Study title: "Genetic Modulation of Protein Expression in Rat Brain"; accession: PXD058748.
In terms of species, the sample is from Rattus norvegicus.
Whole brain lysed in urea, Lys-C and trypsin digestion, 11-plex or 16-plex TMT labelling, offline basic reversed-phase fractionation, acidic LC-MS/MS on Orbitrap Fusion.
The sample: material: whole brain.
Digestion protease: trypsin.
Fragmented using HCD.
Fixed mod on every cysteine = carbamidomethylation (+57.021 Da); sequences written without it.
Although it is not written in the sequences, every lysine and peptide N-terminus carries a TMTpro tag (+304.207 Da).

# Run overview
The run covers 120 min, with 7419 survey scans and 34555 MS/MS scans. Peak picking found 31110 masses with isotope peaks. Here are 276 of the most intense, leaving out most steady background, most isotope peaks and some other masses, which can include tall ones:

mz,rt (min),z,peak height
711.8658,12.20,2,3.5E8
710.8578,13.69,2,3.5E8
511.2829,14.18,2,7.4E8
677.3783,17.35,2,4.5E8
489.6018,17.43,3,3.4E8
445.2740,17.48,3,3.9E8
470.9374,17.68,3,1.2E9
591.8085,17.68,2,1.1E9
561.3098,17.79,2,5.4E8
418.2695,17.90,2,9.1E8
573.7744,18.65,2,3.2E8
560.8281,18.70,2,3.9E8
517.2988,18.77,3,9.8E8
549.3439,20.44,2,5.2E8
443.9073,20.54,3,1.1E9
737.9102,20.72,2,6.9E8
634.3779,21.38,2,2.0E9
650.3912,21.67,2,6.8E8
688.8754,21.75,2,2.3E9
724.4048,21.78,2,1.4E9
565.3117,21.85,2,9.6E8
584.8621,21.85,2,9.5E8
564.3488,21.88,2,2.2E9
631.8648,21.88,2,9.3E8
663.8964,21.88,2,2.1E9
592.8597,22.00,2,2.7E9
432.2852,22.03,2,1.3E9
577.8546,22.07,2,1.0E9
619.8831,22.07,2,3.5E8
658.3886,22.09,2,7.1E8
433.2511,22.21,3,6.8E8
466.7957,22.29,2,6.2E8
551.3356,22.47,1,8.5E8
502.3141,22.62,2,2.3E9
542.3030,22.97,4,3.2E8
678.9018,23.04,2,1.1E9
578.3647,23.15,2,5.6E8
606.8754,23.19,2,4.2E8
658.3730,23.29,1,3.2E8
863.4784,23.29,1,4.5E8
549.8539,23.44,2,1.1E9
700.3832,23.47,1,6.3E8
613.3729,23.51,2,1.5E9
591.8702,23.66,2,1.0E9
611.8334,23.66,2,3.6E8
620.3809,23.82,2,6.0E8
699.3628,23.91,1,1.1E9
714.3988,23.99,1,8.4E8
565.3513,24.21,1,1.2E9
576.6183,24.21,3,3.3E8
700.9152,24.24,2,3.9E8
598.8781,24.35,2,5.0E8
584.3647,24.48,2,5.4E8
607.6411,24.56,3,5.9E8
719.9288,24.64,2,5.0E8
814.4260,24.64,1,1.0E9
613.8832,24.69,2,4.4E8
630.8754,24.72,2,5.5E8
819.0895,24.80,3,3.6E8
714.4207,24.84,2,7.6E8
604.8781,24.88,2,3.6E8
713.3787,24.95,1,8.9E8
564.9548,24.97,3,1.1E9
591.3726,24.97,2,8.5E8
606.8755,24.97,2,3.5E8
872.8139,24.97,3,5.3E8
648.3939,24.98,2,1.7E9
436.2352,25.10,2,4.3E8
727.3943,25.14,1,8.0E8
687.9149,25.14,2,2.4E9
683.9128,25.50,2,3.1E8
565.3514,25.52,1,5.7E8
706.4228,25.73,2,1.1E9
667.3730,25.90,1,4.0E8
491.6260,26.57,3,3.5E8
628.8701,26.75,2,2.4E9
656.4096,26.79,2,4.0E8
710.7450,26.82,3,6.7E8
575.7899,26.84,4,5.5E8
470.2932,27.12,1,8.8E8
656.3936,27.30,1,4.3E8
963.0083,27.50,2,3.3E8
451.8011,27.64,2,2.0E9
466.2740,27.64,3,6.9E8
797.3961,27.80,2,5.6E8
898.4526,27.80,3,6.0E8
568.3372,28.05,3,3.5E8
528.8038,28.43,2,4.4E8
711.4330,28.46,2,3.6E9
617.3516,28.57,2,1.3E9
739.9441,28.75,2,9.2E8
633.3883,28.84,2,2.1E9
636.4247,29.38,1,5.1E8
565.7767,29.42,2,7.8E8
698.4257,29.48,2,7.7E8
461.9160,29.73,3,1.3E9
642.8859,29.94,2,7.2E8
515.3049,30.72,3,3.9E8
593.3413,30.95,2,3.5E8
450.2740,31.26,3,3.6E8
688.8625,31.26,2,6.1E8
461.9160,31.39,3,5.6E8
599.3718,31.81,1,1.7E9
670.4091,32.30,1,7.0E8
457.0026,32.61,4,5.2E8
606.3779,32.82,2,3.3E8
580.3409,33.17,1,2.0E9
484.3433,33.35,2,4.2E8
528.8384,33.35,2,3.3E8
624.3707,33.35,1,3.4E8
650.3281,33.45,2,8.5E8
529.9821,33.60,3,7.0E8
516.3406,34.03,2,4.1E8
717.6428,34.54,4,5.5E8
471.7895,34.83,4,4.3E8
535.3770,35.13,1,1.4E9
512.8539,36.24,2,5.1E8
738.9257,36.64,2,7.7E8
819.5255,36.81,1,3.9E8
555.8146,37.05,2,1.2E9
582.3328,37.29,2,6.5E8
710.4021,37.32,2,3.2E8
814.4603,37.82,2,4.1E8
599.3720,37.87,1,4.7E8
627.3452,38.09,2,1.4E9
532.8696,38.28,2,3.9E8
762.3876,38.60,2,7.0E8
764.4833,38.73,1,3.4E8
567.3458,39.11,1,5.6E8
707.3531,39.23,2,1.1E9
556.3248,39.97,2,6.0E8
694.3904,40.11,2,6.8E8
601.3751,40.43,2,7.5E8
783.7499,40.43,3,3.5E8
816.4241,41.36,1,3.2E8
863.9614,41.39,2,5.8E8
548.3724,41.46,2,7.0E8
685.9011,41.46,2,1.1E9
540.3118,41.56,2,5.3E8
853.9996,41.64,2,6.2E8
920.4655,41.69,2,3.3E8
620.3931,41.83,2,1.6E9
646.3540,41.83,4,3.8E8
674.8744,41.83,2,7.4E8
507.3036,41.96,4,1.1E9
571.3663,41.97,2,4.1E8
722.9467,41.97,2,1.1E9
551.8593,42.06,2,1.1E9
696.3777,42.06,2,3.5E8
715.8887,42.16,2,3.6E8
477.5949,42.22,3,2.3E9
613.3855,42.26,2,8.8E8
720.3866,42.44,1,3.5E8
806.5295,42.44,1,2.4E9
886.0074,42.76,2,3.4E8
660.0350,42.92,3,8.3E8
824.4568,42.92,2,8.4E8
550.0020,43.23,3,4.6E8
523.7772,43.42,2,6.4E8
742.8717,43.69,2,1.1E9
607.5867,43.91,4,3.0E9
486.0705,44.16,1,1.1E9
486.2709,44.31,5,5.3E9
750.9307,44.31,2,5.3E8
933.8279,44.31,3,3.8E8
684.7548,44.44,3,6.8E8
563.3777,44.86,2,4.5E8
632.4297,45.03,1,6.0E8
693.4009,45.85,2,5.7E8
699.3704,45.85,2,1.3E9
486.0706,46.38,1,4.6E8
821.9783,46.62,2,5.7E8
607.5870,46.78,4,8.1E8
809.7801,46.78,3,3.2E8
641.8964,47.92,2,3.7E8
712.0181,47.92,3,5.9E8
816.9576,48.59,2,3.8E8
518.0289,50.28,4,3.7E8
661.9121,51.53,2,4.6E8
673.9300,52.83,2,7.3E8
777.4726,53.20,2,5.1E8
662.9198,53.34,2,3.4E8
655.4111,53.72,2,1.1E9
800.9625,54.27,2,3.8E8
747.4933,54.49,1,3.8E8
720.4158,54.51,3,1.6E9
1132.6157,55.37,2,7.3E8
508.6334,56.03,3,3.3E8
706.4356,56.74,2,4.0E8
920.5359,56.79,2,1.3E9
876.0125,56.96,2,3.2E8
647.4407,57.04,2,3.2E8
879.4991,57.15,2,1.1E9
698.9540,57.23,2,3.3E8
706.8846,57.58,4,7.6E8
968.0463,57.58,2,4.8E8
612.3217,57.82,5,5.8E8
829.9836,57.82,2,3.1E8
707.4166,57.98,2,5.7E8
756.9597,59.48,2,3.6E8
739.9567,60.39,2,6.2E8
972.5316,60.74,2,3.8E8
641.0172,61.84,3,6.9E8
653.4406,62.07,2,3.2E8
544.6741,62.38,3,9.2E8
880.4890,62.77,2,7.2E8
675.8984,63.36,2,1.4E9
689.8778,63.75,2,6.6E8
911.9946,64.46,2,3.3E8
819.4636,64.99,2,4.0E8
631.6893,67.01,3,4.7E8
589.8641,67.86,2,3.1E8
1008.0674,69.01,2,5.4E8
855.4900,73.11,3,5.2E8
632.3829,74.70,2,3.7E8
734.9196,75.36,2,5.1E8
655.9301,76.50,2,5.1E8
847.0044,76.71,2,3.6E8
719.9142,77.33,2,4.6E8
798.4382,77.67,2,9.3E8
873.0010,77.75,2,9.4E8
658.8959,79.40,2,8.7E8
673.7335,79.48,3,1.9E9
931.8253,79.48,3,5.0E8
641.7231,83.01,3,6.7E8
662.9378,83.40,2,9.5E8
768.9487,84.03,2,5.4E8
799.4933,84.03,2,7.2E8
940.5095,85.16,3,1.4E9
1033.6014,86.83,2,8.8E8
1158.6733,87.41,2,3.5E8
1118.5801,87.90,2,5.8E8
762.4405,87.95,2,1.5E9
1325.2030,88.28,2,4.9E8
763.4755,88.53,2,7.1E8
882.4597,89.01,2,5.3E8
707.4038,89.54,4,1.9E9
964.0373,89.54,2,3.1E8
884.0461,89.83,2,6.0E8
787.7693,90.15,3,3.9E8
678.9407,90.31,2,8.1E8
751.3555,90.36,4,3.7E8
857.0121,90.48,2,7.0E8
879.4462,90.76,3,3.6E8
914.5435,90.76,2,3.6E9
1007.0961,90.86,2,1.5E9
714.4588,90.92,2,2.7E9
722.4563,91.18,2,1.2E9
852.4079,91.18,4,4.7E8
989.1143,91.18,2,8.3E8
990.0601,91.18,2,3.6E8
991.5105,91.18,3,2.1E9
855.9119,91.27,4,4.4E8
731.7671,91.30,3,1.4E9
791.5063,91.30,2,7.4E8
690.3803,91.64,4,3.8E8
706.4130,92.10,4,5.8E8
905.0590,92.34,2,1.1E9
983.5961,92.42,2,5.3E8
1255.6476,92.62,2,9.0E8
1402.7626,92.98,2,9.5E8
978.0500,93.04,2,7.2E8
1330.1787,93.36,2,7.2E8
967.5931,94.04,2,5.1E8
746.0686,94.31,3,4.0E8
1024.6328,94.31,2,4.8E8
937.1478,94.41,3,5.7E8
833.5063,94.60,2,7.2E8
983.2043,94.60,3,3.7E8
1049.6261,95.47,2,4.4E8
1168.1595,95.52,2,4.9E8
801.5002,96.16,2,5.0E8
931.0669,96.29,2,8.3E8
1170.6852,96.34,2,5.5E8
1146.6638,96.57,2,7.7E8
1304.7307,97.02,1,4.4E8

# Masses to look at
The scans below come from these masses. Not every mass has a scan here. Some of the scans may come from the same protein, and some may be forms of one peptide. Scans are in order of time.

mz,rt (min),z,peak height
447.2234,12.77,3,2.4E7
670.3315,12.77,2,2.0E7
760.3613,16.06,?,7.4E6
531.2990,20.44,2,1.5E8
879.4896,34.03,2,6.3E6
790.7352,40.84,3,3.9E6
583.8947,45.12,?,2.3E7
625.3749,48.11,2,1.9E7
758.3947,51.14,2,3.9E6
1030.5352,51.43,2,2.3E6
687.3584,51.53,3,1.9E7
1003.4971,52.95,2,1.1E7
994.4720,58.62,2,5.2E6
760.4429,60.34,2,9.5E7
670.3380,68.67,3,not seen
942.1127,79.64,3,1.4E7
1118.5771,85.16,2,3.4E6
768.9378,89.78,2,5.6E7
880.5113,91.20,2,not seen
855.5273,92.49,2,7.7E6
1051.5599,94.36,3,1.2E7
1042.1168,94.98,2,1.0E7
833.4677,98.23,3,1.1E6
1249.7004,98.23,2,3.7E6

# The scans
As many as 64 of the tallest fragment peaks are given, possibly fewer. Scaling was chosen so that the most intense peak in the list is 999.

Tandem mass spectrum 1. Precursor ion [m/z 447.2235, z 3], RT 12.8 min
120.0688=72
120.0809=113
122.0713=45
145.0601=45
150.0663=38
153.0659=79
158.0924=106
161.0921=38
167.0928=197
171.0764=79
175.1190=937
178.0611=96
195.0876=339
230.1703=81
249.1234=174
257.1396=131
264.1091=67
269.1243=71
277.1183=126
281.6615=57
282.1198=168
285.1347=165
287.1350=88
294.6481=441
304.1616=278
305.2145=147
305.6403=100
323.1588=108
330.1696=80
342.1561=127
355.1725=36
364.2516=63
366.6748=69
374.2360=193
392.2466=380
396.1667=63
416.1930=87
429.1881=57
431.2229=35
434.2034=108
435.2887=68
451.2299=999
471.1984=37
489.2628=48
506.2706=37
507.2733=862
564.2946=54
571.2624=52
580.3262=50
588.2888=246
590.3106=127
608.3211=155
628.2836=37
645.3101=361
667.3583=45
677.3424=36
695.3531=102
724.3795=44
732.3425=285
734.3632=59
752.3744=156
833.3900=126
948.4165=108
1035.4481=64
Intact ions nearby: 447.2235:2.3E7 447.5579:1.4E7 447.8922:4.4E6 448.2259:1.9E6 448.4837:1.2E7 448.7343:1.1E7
Leading candidate: SDTSGHFER - 0.99
Protein: Annexin (Anxa7, F7F6D1)
Fragment ions: 120.0809 (imm. F); 145.0601 (internal SG); 158.0924 (y1-NH3); 167.0928 (internal GH-CO); 175.1190 (y1); 195.0876 (internal GH); 249.1234 (internal FE-CO); 257.1396 (internal HF-CO); 264.1091 (internal SGH-H2O); 277.1183 (internal FE); 282.1198 (internal SGH); 285.1347 (internal HF); 287.1350 (y2-NH3); 294.6481 (y4++); 304.1616 (y2); 305.2145 (tag ion); 323.1588 (y5++); 342.1561 (internal GHF); 364.2516 (a1); 366.6748 (y6++); 392.2466 (b1); 429.1881 (internal SGHF); 434.2034 (y3-NH3); 451.2299 (y3); 471.1984 (internal GHFE); 489.2628 (b2-H2O); 507.2733 (b2); 571.2624 (y4-NH3); 580.3262 (a3); 588.2888 (y4); 590.3106 (b3-H2O); 608.3211 (b3); 628.2836 (y5-NH3); 645.3101 (y5); 667.3583 (a4); 677.3424 (b4-H2O); 695.3531 (b4); 724.3795 (a5); 732.3425 (y6); 734.3632 (b5-H2O); 752.3744 (b5); 833.3900 (y7); 948.4165 (y8)

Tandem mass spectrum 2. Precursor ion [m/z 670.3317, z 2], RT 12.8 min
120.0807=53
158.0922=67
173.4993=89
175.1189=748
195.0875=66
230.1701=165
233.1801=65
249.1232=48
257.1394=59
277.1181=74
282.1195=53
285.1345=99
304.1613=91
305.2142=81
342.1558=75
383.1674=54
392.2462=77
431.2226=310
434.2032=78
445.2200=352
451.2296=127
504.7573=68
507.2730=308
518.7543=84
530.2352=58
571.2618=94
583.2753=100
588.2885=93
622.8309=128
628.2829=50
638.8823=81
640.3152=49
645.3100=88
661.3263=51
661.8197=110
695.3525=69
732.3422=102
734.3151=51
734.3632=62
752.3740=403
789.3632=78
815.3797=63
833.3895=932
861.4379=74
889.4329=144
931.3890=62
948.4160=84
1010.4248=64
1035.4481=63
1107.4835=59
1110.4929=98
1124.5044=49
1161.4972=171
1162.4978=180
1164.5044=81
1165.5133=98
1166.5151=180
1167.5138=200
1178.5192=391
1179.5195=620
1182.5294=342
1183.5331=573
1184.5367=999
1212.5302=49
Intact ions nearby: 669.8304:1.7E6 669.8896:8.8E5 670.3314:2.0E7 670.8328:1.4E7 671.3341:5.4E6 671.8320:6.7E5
Same neutral mass as scan 1, at another charge and at about the same time. Recurring here: that scan's y1, y2, y3, y4, y5, y6, y7 and y8.
Leading candidate: SDTSGHFER - 0.99
Protein: Annexin (Anxa7, F7F6D1)
Fragment ions: 120.0807 (imm. F); 158.0922 (y1-NH3); 175.1189 (y1); 195.0875 (internal GH); 249.1232 (internal FE-CO); 257.1394 (internal HF-CO); 277.1181 (internal FE); 282.1195 (internal SGH); 285.1345 (internal HF); 304.1613 (y2); 305.2142 (tag ion); 342.1558 (internal GHF); 383.1674 (internal TSGH); 392.2462 (b1); 434.2032 (y3-NH3); 445.2200 (b6++); 451.2296 (y3); 507.2730 (b2); 518.7543 (b7++); 571.2618 (y4-NH3); 583.2753 (b8++); 588.2885 (y4); 628.2829 (y5-NH3); 645.3100 (y5); 661.3263 (parent-H2O++); 661.8197 (parent-NH3++); 695.3525 (b4); 732.3422 (y6); 734.3632 (b5-H2O); 752.3740 (b5); 815.3797 (y7-H2O); 833.3895 (y7); 861.4379 (a6); 889.4329 (b6); 931.3890 (y8-NH3); 948.4160 (y8)

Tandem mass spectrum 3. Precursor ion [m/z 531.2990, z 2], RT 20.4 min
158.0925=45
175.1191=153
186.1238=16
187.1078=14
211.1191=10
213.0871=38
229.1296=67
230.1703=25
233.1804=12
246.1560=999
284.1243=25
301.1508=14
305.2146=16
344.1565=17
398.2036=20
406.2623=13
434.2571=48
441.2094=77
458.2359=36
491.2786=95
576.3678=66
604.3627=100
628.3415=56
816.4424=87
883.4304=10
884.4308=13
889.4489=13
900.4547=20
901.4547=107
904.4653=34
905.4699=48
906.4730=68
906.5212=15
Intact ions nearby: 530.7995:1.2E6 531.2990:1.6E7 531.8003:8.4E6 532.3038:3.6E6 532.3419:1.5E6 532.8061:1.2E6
Leading candidate: EGIPDAR - 0.98
Protein: Complement C3 (C3, P01026)
Fragment ions: 158.0925 (y1-NH3); 175.1191 (y1); 213.0871 (internal PD); 229.1296 (y2-NH3); 246.1560 (y2); 284.1243 (internal PDA); 305.2146 (tag ion); 344.1565 (y3-NH3); 406.2623 (a1); 434.2571 (b1); 441.2094 (y4-NH3); 458.2359 (y4); 491.2786 (b2); 576.3678 (a3); 604.3627 (b3); 628.3415 (y6); 816.4424 (b5)

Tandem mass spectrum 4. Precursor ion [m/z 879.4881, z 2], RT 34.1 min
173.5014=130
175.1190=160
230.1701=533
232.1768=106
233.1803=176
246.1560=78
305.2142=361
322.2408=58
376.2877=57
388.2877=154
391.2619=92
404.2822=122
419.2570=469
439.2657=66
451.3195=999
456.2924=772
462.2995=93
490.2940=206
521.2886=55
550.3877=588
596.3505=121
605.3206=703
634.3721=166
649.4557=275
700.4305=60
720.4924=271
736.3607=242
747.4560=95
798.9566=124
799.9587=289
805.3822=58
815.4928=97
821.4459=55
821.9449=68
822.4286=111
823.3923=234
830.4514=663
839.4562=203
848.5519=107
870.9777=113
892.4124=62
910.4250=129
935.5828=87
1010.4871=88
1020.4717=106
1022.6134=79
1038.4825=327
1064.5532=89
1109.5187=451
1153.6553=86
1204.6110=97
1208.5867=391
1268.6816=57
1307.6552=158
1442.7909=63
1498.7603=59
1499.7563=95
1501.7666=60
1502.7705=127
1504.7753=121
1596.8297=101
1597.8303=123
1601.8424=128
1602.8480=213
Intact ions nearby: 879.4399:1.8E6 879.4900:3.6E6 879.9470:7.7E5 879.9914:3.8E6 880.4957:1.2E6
Leading candidate: NADMSSQAVVK - 0.99
Protein: Proline-rich coiled-coil 2C (Prrc2c, A0ABK0LXS5)
Fragment ions: 305.2142 (tag ion); 391.2619 (a1); 419.2570 (b1); 451.3195 (y1); 462.2995 (a2); 490.2940 (b2); 550.3877 (y2); 605.3206 (b3); 649.4557 (y3); 720.4924 (y4); 736.3607 (b4); 805.3822 (b5-H2O); 823.3923 (b5); 848.5519 (y5); 870.9777 (parent-NH3++); 892.4124 (b6-H2O); 910.4250 (b6); 935.5828 (y6); 1010.4871 (a7); 1020.4717 (b7-H2O); 1022.6134 (y7); 1038.4825 (b7); 1109.5187 (b8); 1153.6553 (y8); 1208.5867 (b9); 1268.6816 (y9); 1307.6552 (b10)

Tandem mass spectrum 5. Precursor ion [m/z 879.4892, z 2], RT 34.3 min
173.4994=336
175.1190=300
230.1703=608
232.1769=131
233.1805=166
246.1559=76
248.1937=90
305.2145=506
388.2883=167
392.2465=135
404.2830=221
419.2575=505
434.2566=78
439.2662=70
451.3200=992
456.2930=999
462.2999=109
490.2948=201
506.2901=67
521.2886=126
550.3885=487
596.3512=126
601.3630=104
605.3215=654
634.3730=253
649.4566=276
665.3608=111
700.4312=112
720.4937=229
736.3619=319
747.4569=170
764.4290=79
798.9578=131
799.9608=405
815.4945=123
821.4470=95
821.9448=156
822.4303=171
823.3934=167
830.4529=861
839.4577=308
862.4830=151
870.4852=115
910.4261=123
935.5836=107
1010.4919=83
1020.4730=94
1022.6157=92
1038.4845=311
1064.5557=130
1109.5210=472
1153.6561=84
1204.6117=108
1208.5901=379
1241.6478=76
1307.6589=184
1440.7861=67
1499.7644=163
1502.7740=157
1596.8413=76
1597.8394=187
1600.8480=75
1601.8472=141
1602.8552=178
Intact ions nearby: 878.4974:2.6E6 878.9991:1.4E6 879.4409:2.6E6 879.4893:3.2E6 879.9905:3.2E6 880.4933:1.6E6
Same precursor as scan 4 and at about the same time. Shared peaks include that scan's b10, y1, y2, y3, y4, y6, y7 and y8.
Leading candidate: NADMSSQAVVK - 0.99
Protein: Proline-rich coiled-coil 2C (Prrc2c, A0ABK0LXS5)
Fragment ions: 305.2145 (tag ion); 419.2575 (b1); 451.3200 (y1); 462.2999 (a2); 490.2948 (b2); 550.3885 (y2); 605.3215 (b3); 649.4566 (y3); 720.4937 (y4); 736.3619 (b4); 823.3934 (b5); 870.4852 (parent-H2O++); 910.4261 (b6); 935.5836 (y6); 1010.4919 (a7); 1020.4730 (b7-H2O); 1022.6157 (y7); 1038.4845 (b7); 1109.5210 (b8); 1153.6561 (y8); 1208.5901 (b9); 1307.6589 (b10)

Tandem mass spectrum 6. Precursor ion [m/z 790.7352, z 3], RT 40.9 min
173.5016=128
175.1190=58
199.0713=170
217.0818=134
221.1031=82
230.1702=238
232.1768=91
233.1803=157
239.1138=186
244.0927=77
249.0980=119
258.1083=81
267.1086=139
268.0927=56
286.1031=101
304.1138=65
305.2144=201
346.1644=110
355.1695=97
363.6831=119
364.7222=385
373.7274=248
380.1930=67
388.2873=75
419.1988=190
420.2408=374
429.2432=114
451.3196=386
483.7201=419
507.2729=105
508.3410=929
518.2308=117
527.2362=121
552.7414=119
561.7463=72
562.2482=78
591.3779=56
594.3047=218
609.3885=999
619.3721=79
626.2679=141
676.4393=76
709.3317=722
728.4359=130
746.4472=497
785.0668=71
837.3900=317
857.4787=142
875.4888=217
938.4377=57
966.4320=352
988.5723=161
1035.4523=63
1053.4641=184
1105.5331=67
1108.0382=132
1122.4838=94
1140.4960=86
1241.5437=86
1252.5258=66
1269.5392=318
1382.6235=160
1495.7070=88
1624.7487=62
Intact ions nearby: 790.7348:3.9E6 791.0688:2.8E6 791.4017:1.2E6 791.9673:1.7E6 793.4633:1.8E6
Leading candidate: DSSDQESSELLEHTGK - 0.99
Protein: von Willebrand factor A domain containing 5B1 (Vwa5b1, D3ZP60)
Fragment ions: 199.0713 (internal ES-H2O); 217.0818 (internal ES); 221.1031 (internal HT-H2O); 239.1138 (internal HT); 244.0927 (internal DQ); 249.0980 (internal EH-H2O); 258.1083 (internal QE); 267.1086 (internal EH); 286.1031 (internal ESS-H2O); 304.1138 (internal ESS); 305.2144 (tag ion); 364.7222 (y4-H2O++); 373.7274 (y4++); 380.1930 (internal LEH); 420.2408 (b1); 429.2432 (y5-H2O++); 451.3196 (y1); 507.2729 (b2); 508.3410 (y2); 591.3779 (y3-H2O); 594.3047 (b3); 609.3885 (y3); 709.3317 (b4); 728.4359 (y4-H2O); 746.4472 (y4); 837.3900 (b5); 857.4787 (y5-H2O); 875.4888 (y5); 938.4377 (a6); 966.4320 (b6); 988.5723 (y6); 1035.4523 (b7-H2O); 1053.4641 (b7); 1122.4838 (b8-H2O); 1140.4960 (b8); 1241.5437 (a9); 1269.5392 (b9); 1382.6235 (b10); 1495.7070 (b11); 1624.7487 (b12)

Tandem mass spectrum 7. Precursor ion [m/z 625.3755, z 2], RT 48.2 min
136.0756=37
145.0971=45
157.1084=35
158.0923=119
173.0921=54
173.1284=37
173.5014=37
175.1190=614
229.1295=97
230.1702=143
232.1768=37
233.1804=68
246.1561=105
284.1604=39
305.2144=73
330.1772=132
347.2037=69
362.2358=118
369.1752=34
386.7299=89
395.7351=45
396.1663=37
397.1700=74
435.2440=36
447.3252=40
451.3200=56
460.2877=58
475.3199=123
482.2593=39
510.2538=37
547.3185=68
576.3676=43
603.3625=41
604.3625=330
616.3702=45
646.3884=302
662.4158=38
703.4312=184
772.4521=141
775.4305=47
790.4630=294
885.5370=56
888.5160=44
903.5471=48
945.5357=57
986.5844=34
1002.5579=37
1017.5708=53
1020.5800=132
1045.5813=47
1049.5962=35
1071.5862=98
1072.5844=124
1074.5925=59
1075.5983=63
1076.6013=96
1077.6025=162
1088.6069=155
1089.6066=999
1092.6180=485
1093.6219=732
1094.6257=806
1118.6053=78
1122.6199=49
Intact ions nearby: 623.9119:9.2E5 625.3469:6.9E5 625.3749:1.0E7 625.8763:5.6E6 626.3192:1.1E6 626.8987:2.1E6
Leading candidate: GLEVSITAR - 0.99
Protein: Complement C3 (C3, P01026)
Fragment ions: 157.1084 (y1-H2O); 158.0923 (y1-NH3); 175.1190 (y1); 229.1295 (y2-NH3); 246.1561 (y2); 305.2144 (tag ion); 330.1772 (y3-NH3); 347.2037 (y3); 362.2358 (b1); 447.3252 (a2); 460.2877 (y4); 475.3199 (b2); 547.3185 (y5); 576.3676 (a3); 604.3625 (b3); 616.3702 (parent-H2O++); 646.3884 (y6); 703.4312 (b4); 772.4521 (b5-H2O); 775.4305 (y7); 790.4630 (b5); 885.5370 (b6-H2O); 888.5160 (y8); 903.5471 (b6); 986.5844 (b7-H2O)

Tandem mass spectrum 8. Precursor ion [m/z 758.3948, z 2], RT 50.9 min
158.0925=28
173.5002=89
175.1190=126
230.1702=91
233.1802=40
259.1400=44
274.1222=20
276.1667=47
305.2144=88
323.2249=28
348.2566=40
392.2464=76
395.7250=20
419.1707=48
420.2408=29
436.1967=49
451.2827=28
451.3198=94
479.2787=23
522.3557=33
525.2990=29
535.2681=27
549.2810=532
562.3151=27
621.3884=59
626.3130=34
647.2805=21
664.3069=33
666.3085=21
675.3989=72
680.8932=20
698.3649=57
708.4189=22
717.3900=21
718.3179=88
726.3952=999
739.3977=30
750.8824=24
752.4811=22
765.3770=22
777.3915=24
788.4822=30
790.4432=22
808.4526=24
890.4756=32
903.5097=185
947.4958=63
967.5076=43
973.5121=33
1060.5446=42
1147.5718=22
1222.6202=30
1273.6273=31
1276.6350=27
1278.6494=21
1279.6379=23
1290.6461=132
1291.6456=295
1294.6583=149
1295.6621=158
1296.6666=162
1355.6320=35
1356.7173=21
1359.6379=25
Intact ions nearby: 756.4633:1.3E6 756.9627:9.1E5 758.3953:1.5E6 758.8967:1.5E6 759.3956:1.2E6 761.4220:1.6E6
Leading candidate: SSM[Oxidation]ILDICTR - 0.99
Protein: Complement C3 (C3, P01026)
Fragment ions: 158.0925 (y1-NH3); 175.1190 (y1); 259.1400 (y2-NH3); 276.1667 (y2); 305.2144 (tag ion); 392.2464 (b1); 419.1707 (y3-NH3); 436.1967 (y3); 451.2827 (a2); 479.2787 (b2); 549.2810 (y4); 562.3151 (b3-CH4SO); 626.3130 (b3); 647.2805 (y5-NH3); 664.3069 (y5); 675.3989 (b4-CH4SO); 726.3952 (parent-CH4SO++); 739.3977 (b4); 777.3915 (y6); 788.4822 (b5-CH4SO); 890.4756 (y7); 903.5097 (b6-CH4SO); 967.5076 (b6); 973.5121 (y8-CH4SO); 1060.5446 (y9-CH4SO); 1222.6202 (b8-H2O)

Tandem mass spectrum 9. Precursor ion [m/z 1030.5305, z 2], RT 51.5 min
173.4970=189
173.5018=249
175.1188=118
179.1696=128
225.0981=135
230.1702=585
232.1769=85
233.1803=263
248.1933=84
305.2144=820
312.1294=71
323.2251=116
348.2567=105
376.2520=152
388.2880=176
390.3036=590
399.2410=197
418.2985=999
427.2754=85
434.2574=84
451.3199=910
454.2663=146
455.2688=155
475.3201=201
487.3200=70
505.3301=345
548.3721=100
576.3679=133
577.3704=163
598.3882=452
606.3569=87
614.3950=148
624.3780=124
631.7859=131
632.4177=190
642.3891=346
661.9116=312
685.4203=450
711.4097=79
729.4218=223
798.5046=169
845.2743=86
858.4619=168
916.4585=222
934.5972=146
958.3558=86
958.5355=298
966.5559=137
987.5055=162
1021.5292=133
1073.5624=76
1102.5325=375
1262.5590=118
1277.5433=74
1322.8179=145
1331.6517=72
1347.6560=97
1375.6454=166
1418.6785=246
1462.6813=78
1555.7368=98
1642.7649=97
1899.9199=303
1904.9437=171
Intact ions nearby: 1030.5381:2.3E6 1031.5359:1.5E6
Leading candidate: ISHSEEDCLSFK - 0.99
Protein: Complement C3 (C3, P01026)
Fragment ions: 225.0981 (internal SH); 305.2144 (tag ion); 312.1294 (internal SHS); 390.3036 (a1); 418.2985 (b1); 451.3199 (y1); 487.3200 (b2-H2O); 505.3301 (b2); 598.3882 (y2); 614.3950 (a3); 624.3780 (b3-H2O); 631.7859 (b8++); 642.3891 (b3); 685.4203 (y3); 711.4097 (b4-H2O); 729.4218 (b4); 798.5046 (y4); 858.4619 (b5); 958.5355 (y5); 987.5055 (b6); 1021.5292 (parent-H2O++); 1073.5624 (y6); 1102.5325 (b7); 1262.5590 (b8); 1331.6517 (y8); 1347.6560 (a9); 1375.6454 (b9); 1418.6785 (y9); 1462.6813 (b10); 1555.7368 (y10); 1642.7649 (y11)

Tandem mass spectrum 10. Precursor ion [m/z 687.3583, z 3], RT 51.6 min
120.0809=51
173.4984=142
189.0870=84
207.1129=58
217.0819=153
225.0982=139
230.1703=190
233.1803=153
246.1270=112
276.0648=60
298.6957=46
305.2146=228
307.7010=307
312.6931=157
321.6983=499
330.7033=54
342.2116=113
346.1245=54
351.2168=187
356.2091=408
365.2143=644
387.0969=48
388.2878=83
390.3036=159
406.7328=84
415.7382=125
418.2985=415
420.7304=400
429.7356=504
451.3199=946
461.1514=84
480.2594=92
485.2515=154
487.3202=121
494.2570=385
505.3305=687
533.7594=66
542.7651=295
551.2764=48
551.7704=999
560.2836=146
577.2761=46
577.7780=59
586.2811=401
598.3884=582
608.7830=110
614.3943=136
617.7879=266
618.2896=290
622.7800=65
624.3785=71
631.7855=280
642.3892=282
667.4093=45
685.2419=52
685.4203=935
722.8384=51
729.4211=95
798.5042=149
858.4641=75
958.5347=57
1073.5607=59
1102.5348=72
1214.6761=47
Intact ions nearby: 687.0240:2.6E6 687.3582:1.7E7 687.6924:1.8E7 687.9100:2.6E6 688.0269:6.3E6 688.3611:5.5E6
Same neutral mass as scan 9, in a different charge state and at about the same time. Recurring here: that scan's b7, b8++, y1, y2, y3, y4, y5 and y6.
Leading candidate: ISHSEEDCLSFK - 0.99
Protein: Complement C3 (C3, P01026)
Fragment ions: 120.0809 (imm. F); 189.0870 (internal SE-CO); 217.0819 (internal SE); 225.0982 (internal SH); 276.0648 (internal DC); 305.2146 (tag ion); 312.6931 (b3-H2O++); 321.6983 (b3++); 346.1245 (internal SEE); 356.2091 (b4-H2O++); 365.2143 (b4++); 390.3036 (a1); 418.2985 (b1); 420.7304 (b5-H2O++); 429.7356 (b5++); 451.3199 (y1); 461.1514 (internal SEED); 485.2515 (b6-H2O++); 487.3202 (b2-H2O); 494.2570 (b6++); 505.3305 (b2); 542.7651 (b7-H2O++); 551.7704 (b7++); 598.3884 (y2); 614.3943 (a3); 622.7800 (b8-H2O++); 624.3785 (b3-H2O); 631.7855 (b8++); 642.3892 (b3); 667.4093 (y3-H2O); 685.4203 (y3); 722.8384 (b10-H2O++); 729.4211 (b4); 798.5042 (y4); 858.4641 (b5); 958.5347 (y5); 1073.5607 (y6); 1102.5348 (b7)

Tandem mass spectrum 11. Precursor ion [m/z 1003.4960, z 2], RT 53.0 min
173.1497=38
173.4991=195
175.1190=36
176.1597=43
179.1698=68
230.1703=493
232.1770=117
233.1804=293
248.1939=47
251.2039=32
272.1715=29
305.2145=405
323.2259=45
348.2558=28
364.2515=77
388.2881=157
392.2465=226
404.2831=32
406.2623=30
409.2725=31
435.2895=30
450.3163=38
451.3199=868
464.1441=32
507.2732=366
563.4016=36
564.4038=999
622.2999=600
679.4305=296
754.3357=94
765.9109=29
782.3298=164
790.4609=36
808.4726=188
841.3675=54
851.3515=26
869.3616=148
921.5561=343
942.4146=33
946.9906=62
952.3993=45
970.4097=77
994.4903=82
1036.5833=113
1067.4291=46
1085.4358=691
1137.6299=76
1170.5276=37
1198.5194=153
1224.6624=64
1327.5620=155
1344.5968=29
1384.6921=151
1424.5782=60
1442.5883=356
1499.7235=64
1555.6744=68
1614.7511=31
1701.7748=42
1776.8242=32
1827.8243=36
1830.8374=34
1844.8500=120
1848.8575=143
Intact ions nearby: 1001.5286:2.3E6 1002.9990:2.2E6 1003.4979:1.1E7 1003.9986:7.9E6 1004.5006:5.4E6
Leading candidate: SDDCSTDLEDLK - 0.99
Protein: Spire-type actin nucleation factor 1 (Spire1, A0A0G2JZR0)
Fragment ions: 305.2145 (tag ion); 364.2515 (a1); 392.2465 (b1); 451.3199 (y1); 464.1441 (internal DCST); 507.2732 (b2); 564.4038 (y2); 622.2999 (b3); 679.4305 (y3); 754.3357 (a4); 782.3298 (b4); 790.4609 (y4-H2O); 808.4726 (y4); 841.3675 (a5); 851.3515 (b5-H2O); 869.3616 (b5); 921.5561 (y5); 942.4146 (a6); 952.3993 (b6-H2O); 970.4097 (b6); 994.4903 (parent-H2O++); 1036.5833 (y6); 1067.4291 (b7-H2O); 1085.4358 (b7); 1137.6299 (y7); 1170.5276 (a8); 1198.5194 (b8); 1224.6624 (y8); 1327.5620 (b9); 1384.6921 (y9); 1424.5782 (b10-H2O); 1442.5883 (b10); 1499.7235 (y10); 1555.6744 (b11); 1614.7511 (y11)

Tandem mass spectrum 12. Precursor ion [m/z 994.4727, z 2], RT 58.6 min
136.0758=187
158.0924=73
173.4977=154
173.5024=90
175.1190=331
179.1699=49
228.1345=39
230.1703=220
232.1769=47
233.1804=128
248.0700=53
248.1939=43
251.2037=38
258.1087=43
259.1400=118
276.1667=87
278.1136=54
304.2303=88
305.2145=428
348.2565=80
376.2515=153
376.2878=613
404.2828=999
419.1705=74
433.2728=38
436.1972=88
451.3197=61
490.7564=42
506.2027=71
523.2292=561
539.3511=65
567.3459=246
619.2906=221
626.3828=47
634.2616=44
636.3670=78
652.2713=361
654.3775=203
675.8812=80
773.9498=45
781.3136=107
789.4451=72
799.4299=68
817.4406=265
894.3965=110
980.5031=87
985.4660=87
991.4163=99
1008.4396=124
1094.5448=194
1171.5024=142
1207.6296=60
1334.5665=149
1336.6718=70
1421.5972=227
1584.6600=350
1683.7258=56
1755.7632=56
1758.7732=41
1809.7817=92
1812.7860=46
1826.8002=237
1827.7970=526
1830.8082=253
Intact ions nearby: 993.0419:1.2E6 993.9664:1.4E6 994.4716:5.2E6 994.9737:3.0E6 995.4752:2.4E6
Leading candidate: VYSYYNLEESCTR - 0.99
Protein: Complement C3 (C3, P01026)
Fragment ions: 136.0758 (imm. Y); 158.0924 (y1-NH3); 175.1190 (y1); 228.1345 (internal NL); 248.0700 (internal SC); 259.1400 (y2-NH3); 276.1667 (y2); 278.1136 (internal YN); 305.2145 (tag ion); 376.2878 (a1); 404.2828 (b1); 419.1705 (y3-NH3); 436.1972 (y3); 506.2027 (y4-NH3); 523.2292 (y4); 539.3511 (a2); 567.3459 (b2); 626.3828 (a3); 634.2616 (y5-H2O); 636.3670 (b3-H2O); 652.2713 (y5); 654.3775 (b3); 781.3136 (y6); 789.4451 (a4); 799.4299 (b4-H2O); 817.4406 (b4); 894.3965 (y7); 980.5031 (b5); 985.4660 (parent-H2O++); 991.4163 (y8-NH3); 1008.4396 (y8); 1094.5448 (b6); 1171.5024 (y9); 1207.6296 (b7); 1334.5665 (y10); 1336.6718 (b8); 1421.5972 (y11); 1584.6600 (y12)

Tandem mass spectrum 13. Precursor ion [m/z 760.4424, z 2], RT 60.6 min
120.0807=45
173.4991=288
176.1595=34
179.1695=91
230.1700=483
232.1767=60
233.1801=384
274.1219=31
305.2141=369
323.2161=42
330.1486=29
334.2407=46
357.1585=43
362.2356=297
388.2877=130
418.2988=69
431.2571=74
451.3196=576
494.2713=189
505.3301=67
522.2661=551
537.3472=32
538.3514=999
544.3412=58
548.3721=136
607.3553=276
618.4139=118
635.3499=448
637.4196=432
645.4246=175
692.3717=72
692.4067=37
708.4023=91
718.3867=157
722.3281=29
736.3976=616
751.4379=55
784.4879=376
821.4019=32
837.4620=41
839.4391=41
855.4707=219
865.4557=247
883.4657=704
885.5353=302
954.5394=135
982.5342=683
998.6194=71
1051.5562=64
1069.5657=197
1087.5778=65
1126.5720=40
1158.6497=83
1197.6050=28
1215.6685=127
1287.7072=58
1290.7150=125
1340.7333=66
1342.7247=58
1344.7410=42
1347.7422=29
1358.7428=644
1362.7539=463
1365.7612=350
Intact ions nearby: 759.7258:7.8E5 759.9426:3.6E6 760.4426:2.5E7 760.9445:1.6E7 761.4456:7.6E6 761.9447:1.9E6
Leading candidate: GCLTFVSK - 0.99
Protein: Actin-related protein 2/3 complex subunit 1A (Arpc1a, Q99PD4)
Fragment ions: 120.0807 (imm. F); 274.1219 (internal CL); 305.2141 (tag ion); 334.2407 (a1); 362.2356 (b1); 451.3196 (y1); 494.2713 (a2); 522.2661 (b2); 538.3514 (y2); 607.3553 (a3); 635.3499 (b3); 637.4196 (y3); 708.4023 (a4); 718.3867 (b4-H2O); 736.3976 (b4); 751.4379 (parent-H2O++); 784.4879 (y4); 855.4707 (a5); 865.4557 (b5-H2O); 883.4657 (b5); 885.5353 (y5); 954.5394 (a6); 982.5342 (b6); 998.6194 (y6); 1051.5562 (b7-H2O); 1069.5657 (b7); 1158.6497 (y7)

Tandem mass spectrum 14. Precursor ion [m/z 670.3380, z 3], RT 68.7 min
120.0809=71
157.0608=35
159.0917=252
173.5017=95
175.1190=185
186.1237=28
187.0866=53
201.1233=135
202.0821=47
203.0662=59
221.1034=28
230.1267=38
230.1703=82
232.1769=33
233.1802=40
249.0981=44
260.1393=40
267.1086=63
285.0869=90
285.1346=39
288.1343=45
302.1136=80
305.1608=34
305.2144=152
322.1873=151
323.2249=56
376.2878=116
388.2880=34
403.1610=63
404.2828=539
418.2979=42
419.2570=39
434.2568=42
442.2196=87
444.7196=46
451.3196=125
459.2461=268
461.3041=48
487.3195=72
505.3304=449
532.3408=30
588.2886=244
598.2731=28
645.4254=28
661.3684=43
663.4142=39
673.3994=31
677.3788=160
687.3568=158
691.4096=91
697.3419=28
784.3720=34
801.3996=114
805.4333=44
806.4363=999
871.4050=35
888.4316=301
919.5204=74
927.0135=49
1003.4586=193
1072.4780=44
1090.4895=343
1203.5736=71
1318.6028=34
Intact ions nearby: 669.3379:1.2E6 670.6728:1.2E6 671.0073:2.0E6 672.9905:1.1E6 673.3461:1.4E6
Leading candidate: VTWDISDSNVEHFR - 0.99
Protein: Collagen alpha-1(XIV) chain (Col14a1, A6HRH1)
Fragment ions: 120.0809 (imm. F); 159.0917 (imm. W); 175.1190 (y1); 201.1233 (internal IS); 202.0821 (internal SN); 203.0662 (internal SD); 230.1267 (y3++); 249.0981 (internal EH-H2O); 260.1393 (internal TW-CO); 267.1086 (internal EH); 285.1346 (internal HF); 288.1343 (internal TW); 302.1136 (internal WD); 305.1608 (y2-NH3); 305.2144 (tag ion); 322.1873 (y2); 376.2878 (a1); 403.1610 (internal TWD); 404.2828 (b1); 442.2196 (y3-NH3); 444.7196 (y7++); 459.2461 (y3); 487.3195 (b2-H2O); 505.3304 (b2); 588.2886 (y4); 663.4142 (a3); 673.3994 (b3-H2O); 687.3568 (y5); 691.4096 (b3); 784.3720 (y6-NH3); 801.3996 (y6); 806.4363 (b4); 871.4050 (y7-NH3); 888.4316 (y7); 919.5204 (b5); 1003.4586 (y8); 1072.4780 (y9-H2O); 1090.4895 (y9); 1203.5736 (y10); 1318.6028 (y11)

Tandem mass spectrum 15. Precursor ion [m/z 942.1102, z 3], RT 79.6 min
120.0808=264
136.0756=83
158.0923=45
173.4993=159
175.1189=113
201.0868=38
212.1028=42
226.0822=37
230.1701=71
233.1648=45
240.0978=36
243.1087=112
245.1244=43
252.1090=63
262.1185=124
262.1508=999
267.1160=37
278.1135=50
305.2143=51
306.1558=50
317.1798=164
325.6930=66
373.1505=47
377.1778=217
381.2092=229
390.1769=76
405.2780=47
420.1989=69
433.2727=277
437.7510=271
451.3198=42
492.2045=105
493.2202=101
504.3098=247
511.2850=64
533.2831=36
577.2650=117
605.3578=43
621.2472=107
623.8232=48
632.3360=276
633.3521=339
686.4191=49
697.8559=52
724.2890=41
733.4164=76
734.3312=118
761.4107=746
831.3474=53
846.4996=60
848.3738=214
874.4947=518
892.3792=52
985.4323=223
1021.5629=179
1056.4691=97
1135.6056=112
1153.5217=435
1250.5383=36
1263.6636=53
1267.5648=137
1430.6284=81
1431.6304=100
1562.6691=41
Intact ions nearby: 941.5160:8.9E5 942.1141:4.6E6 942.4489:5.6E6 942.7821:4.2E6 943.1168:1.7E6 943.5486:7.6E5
Leading candidate: QAEQLFNQMYNPAHNIEDDSR - 0.99
Protein: Cytomatrix protein p110, isoform CRA_a (Cmbp, A6KML2)
Fragment ions: 120.0808 (imm. F); 136.0756 (imm. Y); 158.0923 (y1-NH3); 175.1189 (y1); 201.0868 (internal AE); 212.1028 (internal NP); 243.1087 (internal NQ); 245.1244 (y2-NH3); 252.1090 (internal HN); 262.1185 (internal FN); 262.1508 (y2); 278.1135 (internal YN); 305.2143 (tag ion); 306.1558 (internal PAH); 377.1778 (y3); 390.1769 (internal FNQ); 405.2780 (a1); 420.1989 (internal NPAH); 433.2727 (b1); 492.2045 (y4); 493.2202 (y8++); 504.3098 (b2); 533.2831 (internal PAHNI); 577.2650 (y10++); 605.3578 (a3); 621.2472 (y5); 633.3521 (b3); 733.4164 (a4); 734.3312 (y6); 761.4107 (b4); 831.3474 (y7-NH3); 846.4996 (a5); 848.3738 (y7); 874.4947 (b5); 985.4323 (y8); 1021.5629 (b6); 1056.4691 (y9); 1135.6056 (b7); 1153.5217 (y10); 1250.5383 (y11-NH3); 1263.6636 (b8); 1267.5648 (y11); 1430.6284 (y12); 1431.6304 (y12 M+1)

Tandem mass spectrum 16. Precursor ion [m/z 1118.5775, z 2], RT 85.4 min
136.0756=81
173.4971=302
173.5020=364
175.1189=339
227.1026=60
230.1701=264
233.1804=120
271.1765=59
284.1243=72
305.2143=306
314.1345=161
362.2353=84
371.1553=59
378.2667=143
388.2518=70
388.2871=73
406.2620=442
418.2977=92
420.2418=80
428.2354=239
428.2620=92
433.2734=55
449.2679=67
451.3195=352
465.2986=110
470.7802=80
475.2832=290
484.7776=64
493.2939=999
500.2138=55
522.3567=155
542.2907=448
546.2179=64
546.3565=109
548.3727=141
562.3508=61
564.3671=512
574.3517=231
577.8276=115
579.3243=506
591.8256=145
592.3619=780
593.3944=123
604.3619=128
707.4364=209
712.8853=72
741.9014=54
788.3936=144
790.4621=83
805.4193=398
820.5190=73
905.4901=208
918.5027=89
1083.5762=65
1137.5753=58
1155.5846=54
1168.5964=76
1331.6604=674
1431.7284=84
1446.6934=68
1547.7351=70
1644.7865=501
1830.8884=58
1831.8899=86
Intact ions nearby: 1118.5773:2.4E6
Leading candidate: TSVPTDYSYLPEGSFIR - 0.99
Protein: Focadhesin (Focad, F1LU27)
Fragment ions: 136.0756 (imm. Y); 175.1189 (y1); 227.1026 (internal PE); 271.1765 (y2-NH3); 284.1243 (internal PEG); 305.2143 (tag ion); 314.1345 (internal PTD); 371.1553 (internal PEGS); 378.2667 (a1); 406.2620 (b1); 465.2986 (a2); 475.2832 (b2-H2O); 493.2939 (b2); 564.3671 (a3); 574.3517 (b3-H2O); 579.3243 (y5); 592.3619 (b3); 788.3936 (y7-NH3); 790.4621 (b5); 805.4193 (y7); 905.4901 (b6); 918.5027 (y8); 1137.5753 (b8-H2O); 1155.5846 (b8); 1168.5964 (y10); 1331.6604 (y11); 1431.7284 (b10); 1446.6934 (y12); 1547.7351 (y13); 1644.7865 (y14); 1830.8884 (y16); 1831.8899 (y16 M+1)

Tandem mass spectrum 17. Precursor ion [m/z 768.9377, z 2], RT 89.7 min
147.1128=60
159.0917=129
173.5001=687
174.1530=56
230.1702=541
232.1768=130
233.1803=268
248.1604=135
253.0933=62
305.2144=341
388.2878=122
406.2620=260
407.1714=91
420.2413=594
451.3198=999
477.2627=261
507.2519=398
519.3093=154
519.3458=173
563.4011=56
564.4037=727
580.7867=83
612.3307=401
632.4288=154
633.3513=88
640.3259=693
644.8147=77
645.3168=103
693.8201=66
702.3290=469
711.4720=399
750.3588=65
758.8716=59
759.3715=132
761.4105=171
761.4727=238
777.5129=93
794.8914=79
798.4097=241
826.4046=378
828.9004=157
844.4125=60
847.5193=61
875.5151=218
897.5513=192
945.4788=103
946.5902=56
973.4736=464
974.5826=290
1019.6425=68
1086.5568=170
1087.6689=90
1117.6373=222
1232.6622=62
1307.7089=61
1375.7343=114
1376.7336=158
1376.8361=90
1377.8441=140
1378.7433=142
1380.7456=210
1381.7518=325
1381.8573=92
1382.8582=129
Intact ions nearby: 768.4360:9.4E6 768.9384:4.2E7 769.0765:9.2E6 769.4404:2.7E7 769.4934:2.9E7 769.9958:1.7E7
Leading candidate: DGYWFLK - 0.99
Protein: Disks large-associated protein 4 (Dlgap4, P97839)
Fragment ions: 159.0917 (imm. W); 305.2144 (tag ion); 407.1714 (internal GYW); 420.2413 (b1); 451.3198 (y1); 477.2627 (b2); 564.4037 (y2); 612.3307 (a3); 640.3259 (b3); 711.4720 (y3); 798.4097 (a4); 826.4046 (b4); 897.5513 (y4); 945.4788 (a5); 973.4736 (b5); 1086.5568 (b6); 1117.6373 (y6)

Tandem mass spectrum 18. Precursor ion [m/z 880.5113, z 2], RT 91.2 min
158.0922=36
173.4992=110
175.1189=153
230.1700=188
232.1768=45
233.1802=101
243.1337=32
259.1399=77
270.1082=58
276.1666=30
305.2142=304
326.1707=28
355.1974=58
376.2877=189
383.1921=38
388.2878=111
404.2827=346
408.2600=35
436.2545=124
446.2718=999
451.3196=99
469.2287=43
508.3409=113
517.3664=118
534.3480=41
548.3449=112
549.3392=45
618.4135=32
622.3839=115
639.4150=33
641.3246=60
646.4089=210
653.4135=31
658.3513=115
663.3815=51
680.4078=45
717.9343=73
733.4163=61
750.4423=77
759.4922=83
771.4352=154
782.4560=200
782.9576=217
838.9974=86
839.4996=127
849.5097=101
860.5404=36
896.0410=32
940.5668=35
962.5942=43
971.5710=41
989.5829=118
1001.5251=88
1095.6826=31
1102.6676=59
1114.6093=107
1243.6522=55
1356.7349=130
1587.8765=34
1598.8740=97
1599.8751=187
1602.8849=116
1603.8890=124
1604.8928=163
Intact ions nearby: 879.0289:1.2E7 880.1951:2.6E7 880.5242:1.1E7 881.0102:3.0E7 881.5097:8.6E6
Leading candidate: VLEITELPDGITR - 0.99
Protein: R3H domain containing 1 (R3hdm1, F1LNT3)
Fragment ions: 158.0922 (y1-NH3); 175.1189 (y1); 243.1337 (internal LE); 259.1399 (y2-NH3); 270.1082 (internal PDG); 276.1666 (y2); 305.2142 (tag ion); 326.1707 (internal LPD); 376.2877 (a1); 383.1921 (internal LPDG); 404.2827 (b1); 446.2718 (y4); 517.3664 (b2); 618.4135 (a3); 641.3246 (y6-NH3); 646.4089 (b3); 658.3513 (y6); 759.4922 (b4); 771.4352 (y7); 860.5404 (b5); 971.5710 (b6-H2O); 989.5829 (b6); 1001.5251 (y9); 1102.6676 (b7); 1114.6093 (y10); 1243.6522 (y11); 1356.7349 (y12)

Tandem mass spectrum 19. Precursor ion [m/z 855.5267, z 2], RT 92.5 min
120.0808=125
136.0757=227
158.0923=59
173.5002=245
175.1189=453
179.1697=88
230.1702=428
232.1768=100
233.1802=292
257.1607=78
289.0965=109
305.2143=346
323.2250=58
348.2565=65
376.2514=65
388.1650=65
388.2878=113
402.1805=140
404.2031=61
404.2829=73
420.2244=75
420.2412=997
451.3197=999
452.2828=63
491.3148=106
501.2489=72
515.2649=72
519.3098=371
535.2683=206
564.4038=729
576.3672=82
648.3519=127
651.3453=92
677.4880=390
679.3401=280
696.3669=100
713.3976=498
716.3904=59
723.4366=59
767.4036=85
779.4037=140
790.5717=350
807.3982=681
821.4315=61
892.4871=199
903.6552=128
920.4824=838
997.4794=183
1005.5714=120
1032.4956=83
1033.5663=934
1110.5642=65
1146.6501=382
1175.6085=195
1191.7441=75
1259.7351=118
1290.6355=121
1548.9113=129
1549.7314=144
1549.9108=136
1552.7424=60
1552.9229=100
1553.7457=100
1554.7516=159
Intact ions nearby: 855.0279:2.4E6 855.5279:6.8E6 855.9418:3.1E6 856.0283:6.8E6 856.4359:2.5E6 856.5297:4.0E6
Leading candidate: DVCQLLILK - 0.99
Protein: Growth factor receptor-bound protein 14 (Grb14, O88900)
Fragment ions: 289.0965 (internal CQ); 305.2143 (tag ion); 388.1650 (internal VCQ); 402.1805 (internal CQL); 420.2412 (b1); 451.3197 (y1); 491.3148 (a2); 501.2489 (internal VCQL); 515.2649 (internal CQLL); 519.3098 (b2); 564.4038 (y2); 651.3453 (a3); 677.4880 (y3); 679.3401 (b3); 779.4037 (a4); 790.5717 (y4); 807.3982 (b4); 892.4871 (a5); 903.6552 (y5); 920.4824 (b5); 1005.5714 (a6); 1033.5663 (b6); 1146.6501 (b7); 1191.7441 (y7); 1259.7351 (b8)

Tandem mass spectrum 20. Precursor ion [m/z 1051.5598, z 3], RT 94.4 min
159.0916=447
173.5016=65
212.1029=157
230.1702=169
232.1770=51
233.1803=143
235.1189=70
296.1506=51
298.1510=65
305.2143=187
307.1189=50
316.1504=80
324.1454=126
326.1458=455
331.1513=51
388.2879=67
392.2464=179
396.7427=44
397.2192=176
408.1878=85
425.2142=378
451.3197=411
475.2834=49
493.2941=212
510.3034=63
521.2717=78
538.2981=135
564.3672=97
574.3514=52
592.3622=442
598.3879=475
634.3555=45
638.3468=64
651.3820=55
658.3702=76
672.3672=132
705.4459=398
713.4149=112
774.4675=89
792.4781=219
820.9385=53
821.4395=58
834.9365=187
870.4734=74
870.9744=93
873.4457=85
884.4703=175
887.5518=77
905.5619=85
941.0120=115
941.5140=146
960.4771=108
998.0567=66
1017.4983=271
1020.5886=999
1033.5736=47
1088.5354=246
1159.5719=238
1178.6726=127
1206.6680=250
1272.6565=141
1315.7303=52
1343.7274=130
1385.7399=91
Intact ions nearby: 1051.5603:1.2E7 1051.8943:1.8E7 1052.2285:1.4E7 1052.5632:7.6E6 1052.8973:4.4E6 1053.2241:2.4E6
Leading candidate: STVLSLDWHPNNVLLAAGSCDFK - 0.99
Protein: Actin-related protein 2/3 complex subunit 1A (Arpc1a, Q99PD4) (or a close relative)
Fragment ions: 159.0916 (imm. W); 212.1029 (internal PN); 235.1189 (internal HP); 296.1506 (internal WH-CO); 305.2143 (tag ion); 316.1504 (internal SLD); 324.1454 (internal WH); 326.1458 (internal PNN); 392.2464 (b1); 425.2142 (internal PNNV); 451.3197 (y1); 475.2834 (b2-H2O); 493.2941 (b2); 538.2981 (internal PNNVL); 564.3672 (a3); 574.3514 (b3-H2O); 592.3622 (b3); 598.3879 (y2); 651.3820 (internal PNNVLL); 672.3672 (b9++); 705.4459 (b4); 713.4149 (y3); 774.4675 (b5-H2O); 792.4781 (b5); 834.9365 (b12++); 873.4457 (y4); 884.4703 (b13++); 887.5518 (b6-H2O); 905.5619 (b6); 941.0120 (b14++); 941.5140 (b14++ M+1); 960.4771 (y5); 1017.4983 (y6); 1020.5886 (b7); 1088.5354 (y7); 1159.5719 (y8); 1178.6726 (a8); 1206.6680 (b8); 1272.6565 (y9); 1315.7303 (a9); 1343.7274 (b9); 1385.7399 (y10)

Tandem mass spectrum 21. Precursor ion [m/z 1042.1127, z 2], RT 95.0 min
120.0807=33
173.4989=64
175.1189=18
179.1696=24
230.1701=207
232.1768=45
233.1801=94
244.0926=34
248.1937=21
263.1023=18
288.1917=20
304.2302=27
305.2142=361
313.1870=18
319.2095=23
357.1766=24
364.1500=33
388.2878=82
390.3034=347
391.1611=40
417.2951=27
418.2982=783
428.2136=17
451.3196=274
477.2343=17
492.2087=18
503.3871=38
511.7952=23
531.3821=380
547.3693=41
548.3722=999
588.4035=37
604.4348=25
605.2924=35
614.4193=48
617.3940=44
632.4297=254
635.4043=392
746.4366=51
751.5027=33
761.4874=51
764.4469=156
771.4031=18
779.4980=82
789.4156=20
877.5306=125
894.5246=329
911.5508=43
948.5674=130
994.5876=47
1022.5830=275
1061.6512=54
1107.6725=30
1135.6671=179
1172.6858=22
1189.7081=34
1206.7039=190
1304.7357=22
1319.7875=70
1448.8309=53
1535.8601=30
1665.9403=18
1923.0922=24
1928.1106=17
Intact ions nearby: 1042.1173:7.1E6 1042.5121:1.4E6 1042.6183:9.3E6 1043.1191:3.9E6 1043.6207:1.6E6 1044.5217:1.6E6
Leading candidate: ILTFDQLALESPK - 0.99
Protein: Large ribosomal subunit protein eL18 (Rpl18, P12001)
Fragment ions: 120.0807 (imm. F); 244.0926 (internal DQ); 263.1023 (internal FD); 305.2142 (tag ion); 313.1870 (internal QLA); 357.1766 (internal DQL); 364.1500 (internal TFD); 390.3034 (a1); 391.1611 (internal FDQ); 418.2982 (b1); 428.2136 (internal DQLA); 451.3196 (y1); 477.2343 (internal LTFD); 492.2087 (internal TFDQ); 503.3871 (a2); 531.3821 (b2); 548.3722 (y2); 604.4348 (a3); 614.4193 (b3-H2O); 617.3940 (y3-H2O); 632.4297 (b3); 635.4043 (y3); 746.4366 (y4-H2O); 751.5027 (a4); 761.4874 (b4-H2O); 764.4469 (y4); 779.4980 (b4); 877.5306 (y5); 894.5246 (b5); 948.5674 (y6); 994.5876 (a6); 1022.5830 (b6); 1061.6512 (y7); 1107.6725 (a7); 1135.6671 (b7); 1172.6858 (y8-NH3); 1189.7081 (y8); 1206.7039 (b8); 1304.7357 (y9); 1319.7875 (b9); 1448.8309 (b10); 1535.8601 (b11); 1665.9403 (y12)

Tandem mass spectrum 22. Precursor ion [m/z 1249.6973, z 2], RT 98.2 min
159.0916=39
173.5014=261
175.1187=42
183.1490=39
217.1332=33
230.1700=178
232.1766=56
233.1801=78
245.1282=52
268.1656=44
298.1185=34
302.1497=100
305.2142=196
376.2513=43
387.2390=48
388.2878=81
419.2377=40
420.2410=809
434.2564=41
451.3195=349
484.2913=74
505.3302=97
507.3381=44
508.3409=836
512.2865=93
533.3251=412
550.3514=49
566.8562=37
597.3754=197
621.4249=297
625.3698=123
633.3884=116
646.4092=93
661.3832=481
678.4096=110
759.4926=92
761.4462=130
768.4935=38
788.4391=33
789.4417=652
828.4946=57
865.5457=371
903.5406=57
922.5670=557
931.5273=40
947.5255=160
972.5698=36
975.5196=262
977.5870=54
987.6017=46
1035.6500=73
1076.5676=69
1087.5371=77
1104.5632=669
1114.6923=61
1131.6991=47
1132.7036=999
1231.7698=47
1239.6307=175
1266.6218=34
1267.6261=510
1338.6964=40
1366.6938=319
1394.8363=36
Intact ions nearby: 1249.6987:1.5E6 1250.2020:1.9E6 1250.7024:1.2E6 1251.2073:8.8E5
Leading candidate: DIQQWEYVPLGPFLGK - 0.99
Protein: Fumarylacetoacetase (Fah, P25093)
Fragment ions: 159.0916 (imm. W); 217.1332 (internal PF-CO); 245.1282 (internal PF); 268.1656 (internal PLG); 302.1497 (internal GPF); 305.2142 (tag ion); 420.2410 (b1); 451.3195 (y1); 505.3302 (a2); 508.3409 (y2); 512.2865 (internal PLGPF); 533.3251 (b2); 566.8562 (y8++); 621.4249 (y3); 625.3698 (internal PLGPFL); 633.3884 (a3); 661.3832 (b3); 761.4462 (a4); 768.4935 (y4); 789.4417 (b4); 865.5457 (y5); 922.5670 (y6); 947.5255 (a5); 975.5196 (b5); 1035.6500 (y7); 1076.5676 (a6); 1087.5371 (b6-NH3); 1104.5632 (b6); 1132.7036 (y8); 1231.7698 (y9); 1239.6307 (a7); 1267.6261 (b7); 1338.6964 (a8); 1366.6938 (b8); 1394.8363 (y10)

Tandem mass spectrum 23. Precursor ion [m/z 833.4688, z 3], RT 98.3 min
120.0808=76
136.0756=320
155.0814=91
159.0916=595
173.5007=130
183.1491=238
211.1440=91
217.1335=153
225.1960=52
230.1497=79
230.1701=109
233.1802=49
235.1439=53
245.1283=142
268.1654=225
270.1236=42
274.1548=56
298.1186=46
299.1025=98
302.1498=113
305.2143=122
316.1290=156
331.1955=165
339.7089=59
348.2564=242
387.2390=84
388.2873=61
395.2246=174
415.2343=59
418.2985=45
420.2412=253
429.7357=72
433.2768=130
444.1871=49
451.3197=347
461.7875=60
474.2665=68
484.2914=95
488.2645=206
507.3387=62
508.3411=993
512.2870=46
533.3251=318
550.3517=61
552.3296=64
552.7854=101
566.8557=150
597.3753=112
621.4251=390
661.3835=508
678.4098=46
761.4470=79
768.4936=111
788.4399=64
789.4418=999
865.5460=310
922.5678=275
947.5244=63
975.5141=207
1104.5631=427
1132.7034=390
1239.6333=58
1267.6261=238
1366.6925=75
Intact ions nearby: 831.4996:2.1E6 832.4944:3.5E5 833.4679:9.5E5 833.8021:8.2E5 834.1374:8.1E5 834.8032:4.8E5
Same neutral mass as scan 22, at another charge and at about the same time. Recurring here: scan 22's y1, y2, y3, y4, y5, y6, y8 and y8++.
Leading candidate: DIQQWEYVPLGPFLGK - 0.99
Protein: Fumarylacetoacetase (Fah, P25093)
Fragment ions: 120.0808 (imm. F); 136.0756 (imm. Y); 155.0814 (internal GP); 159.0916 (imm. W); 183.1491 (internal PL-CO); 211.1440 (internal PL); 217.1335 (internal PF-CO); 245.1283 (internal PF); 268.1654 (internal PLG); 298.1186 (internal WE-H2O); 302.1498 (internal GPF); 305.2143 (tag ion); 316.1290 (internal WE); 415.2343 (internal LGPF); 420.2412 (b1); 433.2768 (y5++); 444.1871 (internal QWE); 451.3197 (y1); 461.7875 (y6++); 508.3411 (y2); 512.2870 (internal PLGPF); 533.3251 (b2); 566.8557 (y8++); 621.4251 (y3); 661.3835 (b3); 761.4470 (a4); 768.4936 (y4); 789.4418 (b4); 865.5460 (y5); 922.5678 (y6); 947.5244 (a5); 975.5141 (b5); 1104.5631 (b6); 1132.7034 (y8); 1239.6333 (a7); 1267.6261 (b7); 1366.6925 (b8)

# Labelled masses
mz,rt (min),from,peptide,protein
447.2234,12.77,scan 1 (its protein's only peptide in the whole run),SDTSGHFER,Anxa7 (rests on one peptide)
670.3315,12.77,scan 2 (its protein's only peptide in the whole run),SDTSGHFER,Anxa7 (rests on one peptide)
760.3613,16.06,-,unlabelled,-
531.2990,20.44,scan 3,EGIPDAR,C3
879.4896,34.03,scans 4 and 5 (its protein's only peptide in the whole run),NADMSSQAVVK,Prrc2c (rests on one peptide)
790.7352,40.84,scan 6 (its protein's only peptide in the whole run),DSSDQESSELLEHTGK,Vwa5b1 (rests on one peptide)
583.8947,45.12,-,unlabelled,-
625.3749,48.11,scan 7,GLEVSITAR,C3
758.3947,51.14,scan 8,SSM[Oxidation]ILDICTR,C3
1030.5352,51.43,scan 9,ISHSEEDCLSFK,C3
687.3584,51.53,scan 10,ISHSEEDCLSFK,C3
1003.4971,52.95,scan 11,SDDCSTDLEDLK,Spire1
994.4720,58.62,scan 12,VYSYYNLEESCTR,C3
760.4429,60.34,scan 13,GCLTFVSK,Arpc1a
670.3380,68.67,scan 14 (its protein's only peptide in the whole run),VTWDISDSNVEHFR,Col14a1 (rests on one peptide)
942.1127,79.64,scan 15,QAEQLFNQMYNPAHNIEDDSR,Cmbp
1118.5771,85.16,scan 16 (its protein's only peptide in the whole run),TSVPTDYSYLPEGSFIR,Focad (rests on one peptide)
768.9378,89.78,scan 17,DGYWFLK,Dlgap4
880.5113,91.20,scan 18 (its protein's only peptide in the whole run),VLEITELPDGITR,R3hdm1 (rests on one peptide)
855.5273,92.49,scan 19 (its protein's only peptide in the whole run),DVCQLLILK,Grb14 (rests on one peptide)
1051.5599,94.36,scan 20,STVLSLDWHPNNVLLAAGSCDFK,Arpc1a (or a close relative)
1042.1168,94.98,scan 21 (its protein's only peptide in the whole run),ILTFDQLALESPK,Rpl18 (rests on one peptide)
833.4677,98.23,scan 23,DIQQWEYVPLGPFLGK,Fah
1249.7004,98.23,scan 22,DIQQWEYVPLGPFLGK,Fah

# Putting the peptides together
- Scans 3, 7, 8, 9, 10 and 12: 5 peptides of Complement C3 (C3, P01026). These scans cover residues 250-258, 428-434, 1382-1391, 1451-1462 and 1479-1491 of its 1663 residues.
- Scans 13 and 20: 2 peptides of Actin-related protein 2/3 complex subunit 1A (Arpc1a, Q99PD4). These scans cover residues 143-165 and 278-285 of its 370 residues. 1 of the peptides could also come from a close relative.